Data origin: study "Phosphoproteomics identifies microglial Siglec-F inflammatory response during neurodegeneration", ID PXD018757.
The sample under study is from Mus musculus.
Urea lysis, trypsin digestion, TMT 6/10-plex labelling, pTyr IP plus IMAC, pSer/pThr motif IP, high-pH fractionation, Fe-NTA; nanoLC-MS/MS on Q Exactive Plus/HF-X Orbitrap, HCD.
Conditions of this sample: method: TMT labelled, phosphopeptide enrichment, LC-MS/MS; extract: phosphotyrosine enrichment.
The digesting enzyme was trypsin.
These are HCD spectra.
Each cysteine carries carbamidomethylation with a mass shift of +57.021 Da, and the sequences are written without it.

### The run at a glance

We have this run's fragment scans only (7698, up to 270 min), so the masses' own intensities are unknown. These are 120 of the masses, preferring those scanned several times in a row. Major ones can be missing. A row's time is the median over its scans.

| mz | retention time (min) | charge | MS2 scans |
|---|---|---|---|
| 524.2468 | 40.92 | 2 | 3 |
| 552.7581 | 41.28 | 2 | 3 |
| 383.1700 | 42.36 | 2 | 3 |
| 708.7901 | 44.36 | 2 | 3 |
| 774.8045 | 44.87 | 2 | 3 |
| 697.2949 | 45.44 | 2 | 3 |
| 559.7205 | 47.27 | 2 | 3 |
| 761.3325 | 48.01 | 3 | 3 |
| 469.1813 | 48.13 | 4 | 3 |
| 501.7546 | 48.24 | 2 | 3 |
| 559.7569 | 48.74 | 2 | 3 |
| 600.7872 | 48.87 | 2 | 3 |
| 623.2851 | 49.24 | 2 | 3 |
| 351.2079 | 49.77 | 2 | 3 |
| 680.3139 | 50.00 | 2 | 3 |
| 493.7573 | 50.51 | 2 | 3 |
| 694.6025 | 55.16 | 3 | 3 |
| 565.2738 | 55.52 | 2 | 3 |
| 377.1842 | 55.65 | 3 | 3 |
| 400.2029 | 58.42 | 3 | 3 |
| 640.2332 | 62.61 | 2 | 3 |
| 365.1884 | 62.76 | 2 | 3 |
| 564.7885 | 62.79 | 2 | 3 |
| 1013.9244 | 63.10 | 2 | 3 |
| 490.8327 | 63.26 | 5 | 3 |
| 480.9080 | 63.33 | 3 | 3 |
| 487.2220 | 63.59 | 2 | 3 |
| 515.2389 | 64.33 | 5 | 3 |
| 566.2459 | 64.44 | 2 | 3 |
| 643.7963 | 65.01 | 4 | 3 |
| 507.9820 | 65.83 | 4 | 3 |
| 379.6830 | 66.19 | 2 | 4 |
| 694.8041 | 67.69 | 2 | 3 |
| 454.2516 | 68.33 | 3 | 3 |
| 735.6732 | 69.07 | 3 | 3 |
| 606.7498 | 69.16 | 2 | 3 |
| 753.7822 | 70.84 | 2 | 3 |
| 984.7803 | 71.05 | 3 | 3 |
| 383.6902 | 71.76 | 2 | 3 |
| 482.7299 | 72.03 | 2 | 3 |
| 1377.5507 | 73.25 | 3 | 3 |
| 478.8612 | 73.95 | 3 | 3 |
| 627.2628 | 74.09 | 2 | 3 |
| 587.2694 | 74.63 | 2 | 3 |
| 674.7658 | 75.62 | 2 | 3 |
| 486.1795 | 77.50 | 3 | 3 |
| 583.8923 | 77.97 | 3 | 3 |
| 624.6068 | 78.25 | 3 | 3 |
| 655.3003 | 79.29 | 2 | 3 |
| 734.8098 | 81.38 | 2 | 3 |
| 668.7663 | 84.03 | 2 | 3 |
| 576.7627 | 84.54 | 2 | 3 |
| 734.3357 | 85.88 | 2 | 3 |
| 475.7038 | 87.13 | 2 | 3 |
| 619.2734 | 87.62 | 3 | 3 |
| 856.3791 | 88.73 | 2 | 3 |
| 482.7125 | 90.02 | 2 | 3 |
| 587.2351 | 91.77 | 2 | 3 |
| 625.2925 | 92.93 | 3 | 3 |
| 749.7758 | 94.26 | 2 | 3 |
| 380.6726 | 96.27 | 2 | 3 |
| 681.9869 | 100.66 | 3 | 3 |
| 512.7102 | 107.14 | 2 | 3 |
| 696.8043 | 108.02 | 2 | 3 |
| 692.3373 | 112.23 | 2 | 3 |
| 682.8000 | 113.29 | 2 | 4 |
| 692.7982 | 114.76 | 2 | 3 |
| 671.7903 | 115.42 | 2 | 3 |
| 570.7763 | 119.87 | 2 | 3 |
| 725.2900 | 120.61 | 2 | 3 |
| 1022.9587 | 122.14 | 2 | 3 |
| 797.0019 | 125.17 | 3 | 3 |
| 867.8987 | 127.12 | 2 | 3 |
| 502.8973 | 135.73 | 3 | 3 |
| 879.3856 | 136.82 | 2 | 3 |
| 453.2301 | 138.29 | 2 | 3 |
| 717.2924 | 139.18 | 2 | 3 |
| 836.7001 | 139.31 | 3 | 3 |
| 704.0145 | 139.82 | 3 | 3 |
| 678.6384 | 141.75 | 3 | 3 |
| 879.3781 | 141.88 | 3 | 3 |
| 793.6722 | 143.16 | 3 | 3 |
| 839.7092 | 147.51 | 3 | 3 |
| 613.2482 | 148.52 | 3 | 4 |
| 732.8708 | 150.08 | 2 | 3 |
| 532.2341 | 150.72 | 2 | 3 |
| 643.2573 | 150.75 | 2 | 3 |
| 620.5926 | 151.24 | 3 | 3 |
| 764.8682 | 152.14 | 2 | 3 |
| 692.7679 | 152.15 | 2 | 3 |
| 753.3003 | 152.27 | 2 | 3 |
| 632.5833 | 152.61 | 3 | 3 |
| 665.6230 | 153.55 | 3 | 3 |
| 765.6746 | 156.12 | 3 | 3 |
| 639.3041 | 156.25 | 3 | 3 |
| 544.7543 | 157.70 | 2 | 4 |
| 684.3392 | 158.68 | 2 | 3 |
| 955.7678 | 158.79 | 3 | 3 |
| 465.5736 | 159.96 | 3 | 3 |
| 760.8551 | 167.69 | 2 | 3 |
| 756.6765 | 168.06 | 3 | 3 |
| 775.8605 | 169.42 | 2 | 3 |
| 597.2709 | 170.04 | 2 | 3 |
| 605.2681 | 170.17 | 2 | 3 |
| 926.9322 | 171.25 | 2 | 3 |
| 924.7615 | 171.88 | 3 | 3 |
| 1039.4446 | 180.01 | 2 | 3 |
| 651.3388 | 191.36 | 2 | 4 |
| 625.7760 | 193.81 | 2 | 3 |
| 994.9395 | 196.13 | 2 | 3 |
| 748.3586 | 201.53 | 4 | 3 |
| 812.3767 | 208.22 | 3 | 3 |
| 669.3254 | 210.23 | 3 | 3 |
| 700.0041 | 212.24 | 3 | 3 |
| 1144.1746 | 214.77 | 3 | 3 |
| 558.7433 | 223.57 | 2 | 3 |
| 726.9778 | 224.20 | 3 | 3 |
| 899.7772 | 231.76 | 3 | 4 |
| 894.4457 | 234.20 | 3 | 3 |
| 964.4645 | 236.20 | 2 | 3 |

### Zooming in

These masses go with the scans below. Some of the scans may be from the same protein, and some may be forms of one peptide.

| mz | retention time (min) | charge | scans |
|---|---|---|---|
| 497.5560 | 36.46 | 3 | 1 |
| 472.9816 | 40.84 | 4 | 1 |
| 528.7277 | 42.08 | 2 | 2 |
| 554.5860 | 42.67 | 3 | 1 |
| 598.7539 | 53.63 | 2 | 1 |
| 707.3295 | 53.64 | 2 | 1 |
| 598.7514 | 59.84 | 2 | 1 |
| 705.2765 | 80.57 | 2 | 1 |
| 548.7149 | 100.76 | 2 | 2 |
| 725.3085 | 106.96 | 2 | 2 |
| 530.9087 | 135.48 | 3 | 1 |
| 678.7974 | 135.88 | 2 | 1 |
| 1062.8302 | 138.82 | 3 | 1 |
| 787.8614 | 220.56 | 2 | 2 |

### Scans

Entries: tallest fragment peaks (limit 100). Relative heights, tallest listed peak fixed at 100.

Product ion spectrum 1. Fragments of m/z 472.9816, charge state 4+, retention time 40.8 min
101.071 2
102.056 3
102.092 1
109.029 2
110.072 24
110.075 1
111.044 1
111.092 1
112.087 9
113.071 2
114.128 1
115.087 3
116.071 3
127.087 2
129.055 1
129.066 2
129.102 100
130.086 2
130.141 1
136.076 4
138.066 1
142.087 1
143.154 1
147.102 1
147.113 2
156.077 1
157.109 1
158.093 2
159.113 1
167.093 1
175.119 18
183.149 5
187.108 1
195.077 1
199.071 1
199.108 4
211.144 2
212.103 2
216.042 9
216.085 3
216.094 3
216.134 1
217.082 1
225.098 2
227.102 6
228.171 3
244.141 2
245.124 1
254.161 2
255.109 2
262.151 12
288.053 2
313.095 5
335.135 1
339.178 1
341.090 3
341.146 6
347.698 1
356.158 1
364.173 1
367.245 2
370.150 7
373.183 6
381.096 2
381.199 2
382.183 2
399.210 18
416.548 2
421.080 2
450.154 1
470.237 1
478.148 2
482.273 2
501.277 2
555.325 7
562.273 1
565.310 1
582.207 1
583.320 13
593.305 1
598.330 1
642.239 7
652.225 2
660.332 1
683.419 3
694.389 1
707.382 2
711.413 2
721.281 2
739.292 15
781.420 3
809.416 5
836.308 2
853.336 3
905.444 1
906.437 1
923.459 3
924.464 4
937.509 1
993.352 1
Match: VKTDRPLPENPY[+79.9663]HSR
Est. probability: 98%
Protein: NADH dehydrogenase [ubiquinone] 1 alpha subcomplex subunit 8 (Ndufa8, Q9DCJ5)
Assignments:
* 110.072 = H immonium
* 175.119 = y1
* 399.210 = y3
* 739.292 = y5
* 583.320 = b5-17
* 262.151 = y2
* 216.042 = Y(ph) immonium
* 112.087 = R-17 immonium
* 370.150 = y5^2+
* 642.239 = y4
* 373.183 = internal-TDR
* 341.146 = internal-PEN
* 136.076 = Y immonium
* 102.056 = E immonium
* 228.171 = b2
* 853.336 = y6
* 211.144 = b2-17
* 158.093 = y1-17
* 482.273 = internal-DRPL
* 381.199 = y3-18
* 367.245 = internal-RPL
* 382.183 = y3-17
* 721.281 = y5-18
* 501.277 = internal-KTDR
* 244.141 = y2-18
* 478.148 = internal-PY[+79.9663]H
* 836.308 = y6-17
* 245.124 = y2-17
* 470.237 = internal-TDRP
* 157.109 = y1-18

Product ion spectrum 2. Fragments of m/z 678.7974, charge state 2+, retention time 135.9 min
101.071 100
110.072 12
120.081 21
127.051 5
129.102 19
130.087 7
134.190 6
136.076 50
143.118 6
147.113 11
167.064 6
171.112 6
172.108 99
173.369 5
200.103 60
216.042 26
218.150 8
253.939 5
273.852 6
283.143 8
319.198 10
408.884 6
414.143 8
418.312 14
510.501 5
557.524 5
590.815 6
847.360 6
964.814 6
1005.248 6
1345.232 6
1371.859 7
Match: none found

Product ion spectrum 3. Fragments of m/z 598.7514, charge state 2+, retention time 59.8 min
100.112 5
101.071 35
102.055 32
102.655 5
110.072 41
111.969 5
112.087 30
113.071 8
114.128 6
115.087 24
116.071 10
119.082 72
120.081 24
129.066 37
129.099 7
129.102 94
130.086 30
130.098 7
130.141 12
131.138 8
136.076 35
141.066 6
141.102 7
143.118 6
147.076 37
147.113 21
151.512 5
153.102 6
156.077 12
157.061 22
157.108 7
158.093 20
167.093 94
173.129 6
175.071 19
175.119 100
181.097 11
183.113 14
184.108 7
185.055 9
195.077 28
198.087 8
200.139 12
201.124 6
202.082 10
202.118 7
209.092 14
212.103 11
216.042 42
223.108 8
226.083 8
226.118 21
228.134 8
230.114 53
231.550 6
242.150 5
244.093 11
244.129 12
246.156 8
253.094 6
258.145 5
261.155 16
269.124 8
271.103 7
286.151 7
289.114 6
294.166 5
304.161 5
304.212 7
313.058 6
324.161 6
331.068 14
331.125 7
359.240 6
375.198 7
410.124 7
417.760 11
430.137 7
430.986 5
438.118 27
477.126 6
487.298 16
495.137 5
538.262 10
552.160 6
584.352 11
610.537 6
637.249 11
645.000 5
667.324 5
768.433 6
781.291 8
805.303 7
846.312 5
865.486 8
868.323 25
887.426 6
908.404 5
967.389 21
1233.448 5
Match: TQVSY[+79.9663]YAER
Est. probability: 90%
Not ruled out: TQVSYY[+79.9663]AER (5%)
Localization is not certain.
Protein: Inositol polyphosphate-4-phosphatase type I A (Inpp4a, Q9EPW0)
Assignments (best match):
* 175.119 = y1
* 230.114 = b2
* 216.042 = Y(ph) immonium
* 101.071 = Q immonium
* 136.076 = Y immonium
* 102.055 = E immonium
* 112.087 = R-17 immonium
* 868.323 = y6
* 967.389 = y7
* 158.093 = y1-17
* 212.103 = b2-18
* 538.262 = y4
* 781.291 = y5
* 375.198 = y3
* 157.108 = y1-18
* 286.151 = y2-18
* 202.118 = a2
* 304.161 = y2

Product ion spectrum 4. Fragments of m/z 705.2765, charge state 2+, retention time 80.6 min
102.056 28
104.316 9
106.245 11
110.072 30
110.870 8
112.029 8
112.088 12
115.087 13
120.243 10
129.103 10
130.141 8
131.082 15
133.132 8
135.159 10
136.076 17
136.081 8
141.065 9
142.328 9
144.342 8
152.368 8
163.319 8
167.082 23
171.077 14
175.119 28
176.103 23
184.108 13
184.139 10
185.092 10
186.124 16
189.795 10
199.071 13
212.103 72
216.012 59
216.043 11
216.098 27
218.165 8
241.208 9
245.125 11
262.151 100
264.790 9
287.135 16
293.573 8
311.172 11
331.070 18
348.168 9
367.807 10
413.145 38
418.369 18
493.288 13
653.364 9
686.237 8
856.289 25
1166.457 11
Match: no reliable match

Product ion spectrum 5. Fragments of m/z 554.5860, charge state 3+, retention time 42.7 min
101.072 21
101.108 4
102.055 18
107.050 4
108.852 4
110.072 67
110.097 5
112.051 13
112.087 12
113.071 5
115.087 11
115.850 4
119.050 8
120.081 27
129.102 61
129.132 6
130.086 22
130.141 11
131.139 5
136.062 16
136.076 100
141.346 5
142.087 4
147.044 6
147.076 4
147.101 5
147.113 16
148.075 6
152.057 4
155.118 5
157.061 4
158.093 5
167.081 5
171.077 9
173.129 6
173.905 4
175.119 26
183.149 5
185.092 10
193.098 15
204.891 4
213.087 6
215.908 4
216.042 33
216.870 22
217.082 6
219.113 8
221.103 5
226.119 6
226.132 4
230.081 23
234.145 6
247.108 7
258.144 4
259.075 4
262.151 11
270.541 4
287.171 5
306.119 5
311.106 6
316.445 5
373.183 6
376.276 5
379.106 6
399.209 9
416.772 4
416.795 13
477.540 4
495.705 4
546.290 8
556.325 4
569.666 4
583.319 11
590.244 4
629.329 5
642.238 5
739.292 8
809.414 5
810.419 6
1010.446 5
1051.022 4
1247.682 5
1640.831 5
Against scan 1, this peptide measures about 227.16 Da lighter. Recurring here: scan 1's y1, y2, y3, y4 and y5.
Match: TDRPLPENPY[+79.9663]HSR
Est. probability: 99%
Protein: NADH dehydrogenase [ubiquinone] 1 alpha subcomplex subunit 8 (Ndufa8, Q9DCJ5)
Assignments:
* 136.076 = Y immonium
* 110.072 = H immonium
* 216.042 = Y(ph) immonium
* 175.119 = y1
* 102.055 = E immonium
* 112.087 = R-17 immonium
* 583.319 = b5
* 262.151 = y2
* 399.209 = y3
* 739.292 = y5
* 373.183 = b3
* 217.082 = b2
* 158.093 = y1-17
* 642.238 = y4
* 809.414 = b7

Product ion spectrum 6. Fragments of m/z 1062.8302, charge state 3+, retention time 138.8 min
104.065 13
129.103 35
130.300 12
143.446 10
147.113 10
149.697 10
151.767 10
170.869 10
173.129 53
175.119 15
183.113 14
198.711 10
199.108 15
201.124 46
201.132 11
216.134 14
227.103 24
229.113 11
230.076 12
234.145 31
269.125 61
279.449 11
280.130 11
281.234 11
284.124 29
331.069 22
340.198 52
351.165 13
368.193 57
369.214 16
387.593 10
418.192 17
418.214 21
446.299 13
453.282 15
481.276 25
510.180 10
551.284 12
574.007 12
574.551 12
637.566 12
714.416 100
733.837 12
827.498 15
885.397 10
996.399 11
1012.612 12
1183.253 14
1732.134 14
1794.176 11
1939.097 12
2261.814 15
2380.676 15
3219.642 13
Match: ISLNDDEEEKGTNPEGLS[+79.9663]YSTLPGNVISK
Est. probability: 20%
Not ruled out: ISLNDDEEEKGTNPEGLSY[+79.9663]STLPGNVISK (20%); ISLNDDEEEKGTNPEGLSYS[+79.9663]TLPGNVISK (15%)
Localization is not certain.
Protein: Adhesion G protein-coupled receptor B3 (Adgrb3, Q80ZF8), if the peptide is right
Assignments (best match):
* 714.416 = y7
* 269.125 = internal-PGN
* 368.193 = internal-PGNV
* 173.129 = a2
* 201.124 = b2
* 129.103 = y1-18
* 234.145 = y2
* 284.124 = internal-PEG
* 481.276 = internal-PGNVI
* 369.214 = internal-TLPG
* 827.498 = y8
* 216.134 = y2-18
* 183.113 = b2-18
* 446.299 = y4
* 147.113 = y1

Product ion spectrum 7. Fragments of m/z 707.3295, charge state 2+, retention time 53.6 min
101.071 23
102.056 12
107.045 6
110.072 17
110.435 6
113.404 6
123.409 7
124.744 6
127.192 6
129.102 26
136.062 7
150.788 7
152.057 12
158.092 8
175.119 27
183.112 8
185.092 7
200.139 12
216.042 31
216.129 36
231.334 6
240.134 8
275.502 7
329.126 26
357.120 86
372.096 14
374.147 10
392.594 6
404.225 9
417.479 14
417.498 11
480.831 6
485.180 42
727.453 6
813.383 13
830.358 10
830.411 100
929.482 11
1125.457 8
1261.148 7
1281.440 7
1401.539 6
Match: LY[+79.9663]QVPNSQAASR
Est. probability: 90%
Protein: Enhancer of filamentation 1 (Nedd9, O35177)
Assignments:
* 830.411 = y8
* 357.120 = b2
* 485.180 = b3
* 216.042 = Y(ph) immonium
* 175.119 = y1
* 329.126 = a2
* 101.071 = Q immonium
* 372.096 = internal-Y[+79.9663]Q
* 813.383 = y8-17
* 929.482 = y9
* 404.225 = y4
* 158.092 = y1-17

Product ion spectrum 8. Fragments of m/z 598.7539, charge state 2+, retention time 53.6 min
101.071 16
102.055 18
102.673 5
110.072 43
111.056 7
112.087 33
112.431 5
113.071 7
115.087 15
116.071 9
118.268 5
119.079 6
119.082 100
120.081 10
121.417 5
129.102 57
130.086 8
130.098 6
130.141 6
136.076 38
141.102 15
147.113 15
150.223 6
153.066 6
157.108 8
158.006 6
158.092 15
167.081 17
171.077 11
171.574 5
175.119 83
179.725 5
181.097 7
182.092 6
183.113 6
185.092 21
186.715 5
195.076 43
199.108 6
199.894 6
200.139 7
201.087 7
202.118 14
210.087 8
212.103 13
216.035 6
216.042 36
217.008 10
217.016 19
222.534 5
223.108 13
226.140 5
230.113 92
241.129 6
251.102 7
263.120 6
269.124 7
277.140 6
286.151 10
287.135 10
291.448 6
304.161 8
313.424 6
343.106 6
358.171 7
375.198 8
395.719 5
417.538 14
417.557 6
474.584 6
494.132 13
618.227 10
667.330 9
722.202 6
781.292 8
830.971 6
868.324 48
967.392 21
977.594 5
Same precursor as scan 3, but 6 min earlier. A modification may sit on another residue here, which would move the fragments between the two sites. The peaks in common include that scan's b2, y1, y2, y3, y5, y6 and y7.
Match: TQVSYY[+79.9663]AER
Est. probability: 90%
Not ruled out: TQVSY[+79.9663]YAER (10%)
Localization is not certain.
Protein: Inositol polyphosphate-4-phosphatase type I A (Inpp4a, Q9EPW0)
Assignments (best match):
* 230.113 = b2
* 175.119 = y1
* 868.324 = y6
* 136.076 = Y immonium
* 216.042 = Y(ph) immonium
* 112.087 = R-17 immonium
* 967.392 = y7
* 102.055 = E immonium
* 101.071 = Q immonium
* 158.092 = y1-17
* 202.118 = a2
* 494.132 = internal-SYY[+79.9663]
* 212.103 = b2-18
* 618.227 = y4
* 287.135 = y2-17
* 286.151 = y2-18
* 375.198 = y3
* 781.292 = y5
* 157.108 = y1-18
* 304.161 = y2
* 358.171 = y3-17

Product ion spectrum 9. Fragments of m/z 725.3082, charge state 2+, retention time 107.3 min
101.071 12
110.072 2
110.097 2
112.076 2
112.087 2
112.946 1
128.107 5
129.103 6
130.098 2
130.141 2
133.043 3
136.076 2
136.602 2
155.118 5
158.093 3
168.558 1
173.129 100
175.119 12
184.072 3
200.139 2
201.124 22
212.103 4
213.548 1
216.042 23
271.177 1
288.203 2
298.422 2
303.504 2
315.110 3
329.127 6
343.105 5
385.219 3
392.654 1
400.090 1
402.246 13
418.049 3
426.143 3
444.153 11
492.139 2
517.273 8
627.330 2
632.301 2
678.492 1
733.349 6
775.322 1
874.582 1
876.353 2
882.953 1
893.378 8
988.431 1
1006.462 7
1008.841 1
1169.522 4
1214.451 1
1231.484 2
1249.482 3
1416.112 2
Match: TVY[+79.9663]LCTDDNLR
Est. probability: 99%
Protein: Adhesion G protein-coupled receptor B3 (Adgrb3, Q80ZF8)
Assignments:
* 173.129 = a2
* 216.042 = Y(ph) immonium
* 201.124 = b2
* 402.246 = y3
* 175.119 = y1
* 444.153 = b3
* 893.378 = y7
* 517.273 = y4
* 1006.462 = y8
* 733.349 = y6
* 343.105 = internal-VY[+79.9663]
* 426.143 = b3-18
* 1249.482 = y9
* 158.093 = y1-17
* 133.043 = C(cam) immonium
* 385.219 = y3-17
* 315.110 = internal-VY[+79.9663]-28
* 632.301 = y5
* 112.087 = R-17 immonium
* 288.203 = y2
* 876.353 = y7-17
* 136.076 = Y immonium
* 492.139 = internal-CTDD
* 1231.484 = y9-18
* 271.177 = y2-17

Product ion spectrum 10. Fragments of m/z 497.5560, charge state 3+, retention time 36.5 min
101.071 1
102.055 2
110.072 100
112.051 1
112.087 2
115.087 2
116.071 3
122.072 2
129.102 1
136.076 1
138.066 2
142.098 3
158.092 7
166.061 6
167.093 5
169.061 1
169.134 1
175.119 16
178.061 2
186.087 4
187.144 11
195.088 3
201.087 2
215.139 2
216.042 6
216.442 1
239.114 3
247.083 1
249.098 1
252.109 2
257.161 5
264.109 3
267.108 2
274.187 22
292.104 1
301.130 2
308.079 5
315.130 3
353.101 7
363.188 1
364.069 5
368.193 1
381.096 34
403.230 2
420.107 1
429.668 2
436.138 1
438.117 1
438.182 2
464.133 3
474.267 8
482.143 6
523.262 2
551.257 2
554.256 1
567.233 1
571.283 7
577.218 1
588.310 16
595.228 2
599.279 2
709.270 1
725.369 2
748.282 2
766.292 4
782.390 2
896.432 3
Match: Y[+79.9663]HTINGHNAEVR
Est. probability: 99%
Protein: Heterogeneous nuclear ribonucleoproteins A2/B1 (Hnrnpa2b1, O88569)
Assignments:
* 110.072 = H immonium
* 381.096 = b2
* 274.187 = y2
* 175.119 = y1
* 588.310 = y5
* 187.144 = internal-TI-28
* 474.267 = y4
* 158.092 = y1-17
* 571.283 = y5-17
* 353.101 = a2
* 482.143 = b3
* 216.042 = a1
* 167.093 = internal-GH-28
* 257.161 = y2-17
* 186.087 = internal-NA
* 766.292 = b6
* 195.088 = internal-GH
* 239.114 = internal-HT
* 315.130 = internal-NAE
* 896.432 = y8
* 464.133 = b3-18
* 403.230 = y3
* 112.087 = R-17 immonium
* 782.390 = y7
* 201.087 = internal-AE
* 102.055 = E immonium
* 725.369 = y6
* 748.282 = b6-18
* 252.109 = internal-HN
* 215.139 = internal-TI
* 595.228 = b4
* 709.270 = b5
* 577.218 = b4-18
* 136.076 = Y immonium
* 567.233 = a4
* 363.188 = y6^2+

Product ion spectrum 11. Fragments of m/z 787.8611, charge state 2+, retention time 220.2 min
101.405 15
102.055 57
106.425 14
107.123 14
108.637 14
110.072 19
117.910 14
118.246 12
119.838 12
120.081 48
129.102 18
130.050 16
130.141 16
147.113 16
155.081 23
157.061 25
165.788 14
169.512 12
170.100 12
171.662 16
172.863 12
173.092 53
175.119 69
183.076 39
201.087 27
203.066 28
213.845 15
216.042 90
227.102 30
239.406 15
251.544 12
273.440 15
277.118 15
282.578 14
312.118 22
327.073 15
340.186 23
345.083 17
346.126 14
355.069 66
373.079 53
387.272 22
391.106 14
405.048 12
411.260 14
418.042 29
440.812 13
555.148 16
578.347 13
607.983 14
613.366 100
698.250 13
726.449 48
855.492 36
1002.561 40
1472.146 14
Match: EAEY[+79.9663]FELPELVR
Est. probability: 99%
Protein: BTB/POZ domain-containing protein KCTD12 (Kctd12, Q6WVG3)
Assignments:
* 613.366 = y5
* 216.042 = Y(ph) immonium
* 175.119 = y1
* 355.069 = internal-EY[+79.9663]-18
* 102.055 = a1
* 173.092 = a2
* 373.079 = internal-EY[+79.9663]
* 120.081 = F immonium
* 726.449 = y6
* 1002.561 = y8
* 183.076 = b2-18
* 855.492 = y7
* 227.102 = internal-PE
* 201.087 = b2
* 340.186 = internal-ELP
* 387.272 = y3
* 312.118 = b3-18
* 345.083 = internal-EY[+79.9663]-28
* 555.148 = b4-18
* 277.118 = internal-FE
* 391.106 = internal-Y[+79.9663]F

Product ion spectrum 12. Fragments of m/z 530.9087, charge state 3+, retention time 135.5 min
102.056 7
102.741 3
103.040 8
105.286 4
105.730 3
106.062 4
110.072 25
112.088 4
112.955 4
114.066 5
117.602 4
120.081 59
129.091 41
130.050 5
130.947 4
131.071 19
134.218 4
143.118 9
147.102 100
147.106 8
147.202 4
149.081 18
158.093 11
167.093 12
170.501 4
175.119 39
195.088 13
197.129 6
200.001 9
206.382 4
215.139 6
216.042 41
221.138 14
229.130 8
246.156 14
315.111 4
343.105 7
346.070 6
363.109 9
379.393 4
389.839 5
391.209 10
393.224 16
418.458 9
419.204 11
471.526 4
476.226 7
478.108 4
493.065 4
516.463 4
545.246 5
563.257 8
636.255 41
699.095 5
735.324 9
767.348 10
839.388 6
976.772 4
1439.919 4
Match: EIGHGSFGAVY[+79.9663]FAR
Est. probability: 90%
Protein: Serine/threonine-protein kinase TAO1 (Taok1, Q5F2E8) (or a close relative)
Assignments:
* 120.081 = F immonium
* 216.042 = Y(ph) immonium
* 636.255 = y4
* 175.119 = y1
* 110.072 = H immonium
* 393.224 = y3
* 246.156 = y2
* 419.204 = b4-18
* 158.093 = y1-17
* 767.348 = b8-18
* 735.324 = y5
* 229.130 = y2-17
* 563.257 = b6-18
* 102.056 = a1
* 476.226 = b5-18
* 215.139 = a2
* 112.088 = R-17 immonium

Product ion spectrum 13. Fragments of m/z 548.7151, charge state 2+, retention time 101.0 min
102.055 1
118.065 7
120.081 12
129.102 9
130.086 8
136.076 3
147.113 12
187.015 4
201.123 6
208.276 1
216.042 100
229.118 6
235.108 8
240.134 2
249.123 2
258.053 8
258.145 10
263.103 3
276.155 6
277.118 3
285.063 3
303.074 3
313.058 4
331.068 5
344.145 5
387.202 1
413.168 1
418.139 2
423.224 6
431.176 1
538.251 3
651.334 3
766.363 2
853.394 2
Match: Y[+79.9663]SDLDFEK
Est. probability: 98%
Protein: Adhesion G protein-coupled receptor B3 (Adgrb3, Q80ZF8) (or a close relative)
Assignments:
* 216.042 = a1
* 147.113 = y1
* 120.081 = F immonium
* 258.145 = y2-18
* 129.102 = y1-18
* 130.086 = y1-17
* 235.108 = internal-DF-28
* 423.224 = y3
* 276.155 = y2
* 229.118 = internal-DL
* 201.123 = internal-DL-28
* 344.145 = internal-DLD
* 331.068 = b2
* 313.058 = b2-18
* 303.074 = a2
* 263.103 = internal-DF
* 136.076 = Y immonium
* 538.251 = y4
* 651.334 = y5
* 277.118 = internal-FE
* 766.363 = y6
* 249.123 = internal-FE-28
* 853.394 = y7
* 431.176 = internal-SDLD
* 102.055 = E immonium

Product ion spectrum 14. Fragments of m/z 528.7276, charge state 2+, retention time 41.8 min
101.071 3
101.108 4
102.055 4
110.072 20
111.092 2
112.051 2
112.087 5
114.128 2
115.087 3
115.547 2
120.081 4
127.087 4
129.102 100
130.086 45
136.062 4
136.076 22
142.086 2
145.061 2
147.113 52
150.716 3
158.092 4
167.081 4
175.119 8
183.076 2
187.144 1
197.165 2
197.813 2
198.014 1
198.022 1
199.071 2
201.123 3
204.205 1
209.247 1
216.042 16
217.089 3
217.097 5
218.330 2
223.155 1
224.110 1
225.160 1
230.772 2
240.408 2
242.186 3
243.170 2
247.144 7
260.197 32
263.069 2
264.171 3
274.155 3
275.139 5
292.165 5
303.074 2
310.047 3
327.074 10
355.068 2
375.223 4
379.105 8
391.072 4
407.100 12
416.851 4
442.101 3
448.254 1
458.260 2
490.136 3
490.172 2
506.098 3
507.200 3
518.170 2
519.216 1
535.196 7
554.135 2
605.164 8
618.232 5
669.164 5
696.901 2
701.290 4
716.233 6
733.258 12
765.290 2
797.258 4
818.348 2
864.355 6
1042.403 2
Match: KYY[+79.9663]M[+15.9949]DLK
Est. probability: 99%
Protein: Transcriptional activator protein Pur-alpha (Pura, P42669)
Assignments:
* 129.102 = y1-18
* 147.113 = y1
* 130.086 = y1-17
* 260.197 = y2
* 136.076 = Y immonium
* 216.042 = Y(ph) immonium
* 733.258 = b5-64
* 535.196 = b3
* 864.355 = y6-64
* 669.164 = internal-YY[+79.9663]M[+15.9949]D
* 618.232 = b4-64
* 275.139 = b2-17
* 292.165 = b2
* 375.223 = y3
* 701.290 = y5-64
* 797.258 = b5
* 101.108 = a1
* 264.171 = a2
* 242.186 = y2-18
* 507.200 = a3
* 506.098 = internal-Y[+79.9663]M[+15.9949]D
* 274.155 = b2-18
* 458.260 = y4-64
* 518.170 = b3-17
* 243.170 = y2-17
* 554.135 = internal-YY[+79.9663]M[+15.9949]
* 765.290 = y5

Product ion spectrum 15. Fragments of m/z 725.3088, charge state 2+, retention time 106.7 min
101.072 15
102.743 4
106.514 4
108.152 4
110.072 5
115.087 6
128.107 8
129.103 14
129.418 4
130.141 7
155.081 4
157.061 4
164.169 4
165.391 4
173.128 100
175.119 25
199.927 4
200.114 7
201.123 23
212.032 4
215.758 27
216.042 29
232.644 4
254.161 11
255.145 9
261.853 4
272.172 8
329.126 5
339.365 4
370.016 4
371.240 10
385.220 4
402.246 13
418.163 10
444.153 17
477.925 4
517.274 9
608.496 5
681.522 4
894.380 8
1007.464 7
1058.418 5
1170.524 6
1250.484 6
Same precursor as scan 9. Recurring here: scan 9's b2, b3, y1, y3 and y4.
Match: TVY[+79.9663]LCTDDNLR
Est. probability: 98%
Protein: Adhesion G protein-coupled receptor B3 (Adgrb3, Q80ZF8)
Assignments:
* 173.128 = a2
* 216.042 = Y(ph) immonium
* 175.119 = y1
* 201.123 = b2
* 444.153 = b3
* 402.246 = y3
* 517.274 = y4
* 385.220 = y3-17

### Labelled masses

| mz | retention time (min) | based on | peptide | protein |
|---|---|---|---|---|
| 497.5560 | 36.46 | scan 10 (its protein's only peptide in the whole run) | Y[+79.9663]HTINGHNAEVR | Hnrnpa2b1 (rests on one peptide) |
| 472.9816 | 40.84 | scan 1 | VKTDRPLPENPY[+79.9663]HSR | Ndufa8 |
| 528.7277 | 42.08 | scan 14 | KYY[+79.9663]M[+15.9949]DLK | Pura |
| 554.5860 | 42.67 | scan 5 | TDRPLPENPY[+79.9663]HSR | Ndufa8 |
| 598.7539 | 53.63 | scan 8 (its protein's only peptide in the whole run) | TQVSYY[+79.9663]AER (site uncertain) | Inpp4a (rests on one peptide) |
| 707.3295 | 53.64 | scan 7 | LY[+79.9663]QVPNSQAASR | Nedd9 |
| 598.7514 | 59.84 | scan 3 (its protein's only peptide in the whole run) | TQVSY[+79.9663]YAER (site uncertain) | Inpp4a (rests on one peptide) |
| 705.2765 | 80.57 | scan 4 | unknown | - |
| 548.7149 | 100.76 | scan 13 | Y[+79.9663]SDLDFEK | Adgrb3 (or a close relative) |
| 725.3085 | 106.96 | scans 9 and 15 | TVY[+79.9663]LCTDDNLR | Adgrb3 |
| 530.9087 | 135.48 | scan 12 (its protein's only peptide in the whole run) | EIGHGSFGAVY[+79.9663]FAR | Taok1 (or a close relative) (rests on one peptide) |
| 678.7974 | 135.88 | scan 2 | unknown | - |
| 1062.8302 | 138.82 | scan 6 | ISLNDDEEEKGTNPEGLS[+79.9663]YSTLPGNVISK (only a guess) | Adgrb3, if the peptide is right |
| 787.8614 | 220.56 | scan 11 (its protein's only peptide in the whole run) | EAEY[+79.9663]FELPELVR | Kctd12 (rests on one peptide) |

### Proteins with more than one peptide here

- Scans 1 and 5: 2 peptides of NADH dehydrogenase [ubiquinone] 1 alpha subcomplex subunit 8 (Ndufa8, Q9DCJ5). These scans cover residues 131-145 of its 172 residues.
- Scans 9, 13 and 15: 2 peptides of Adhesion G protein-coupled receptor B3 (Adgrb3, Q80ZF8). These scans cover residues 1280-1290 and 1419-1426 of its 1522 residues. 1 of the peptides could also come from a close relative. Scan 6 may belong here too.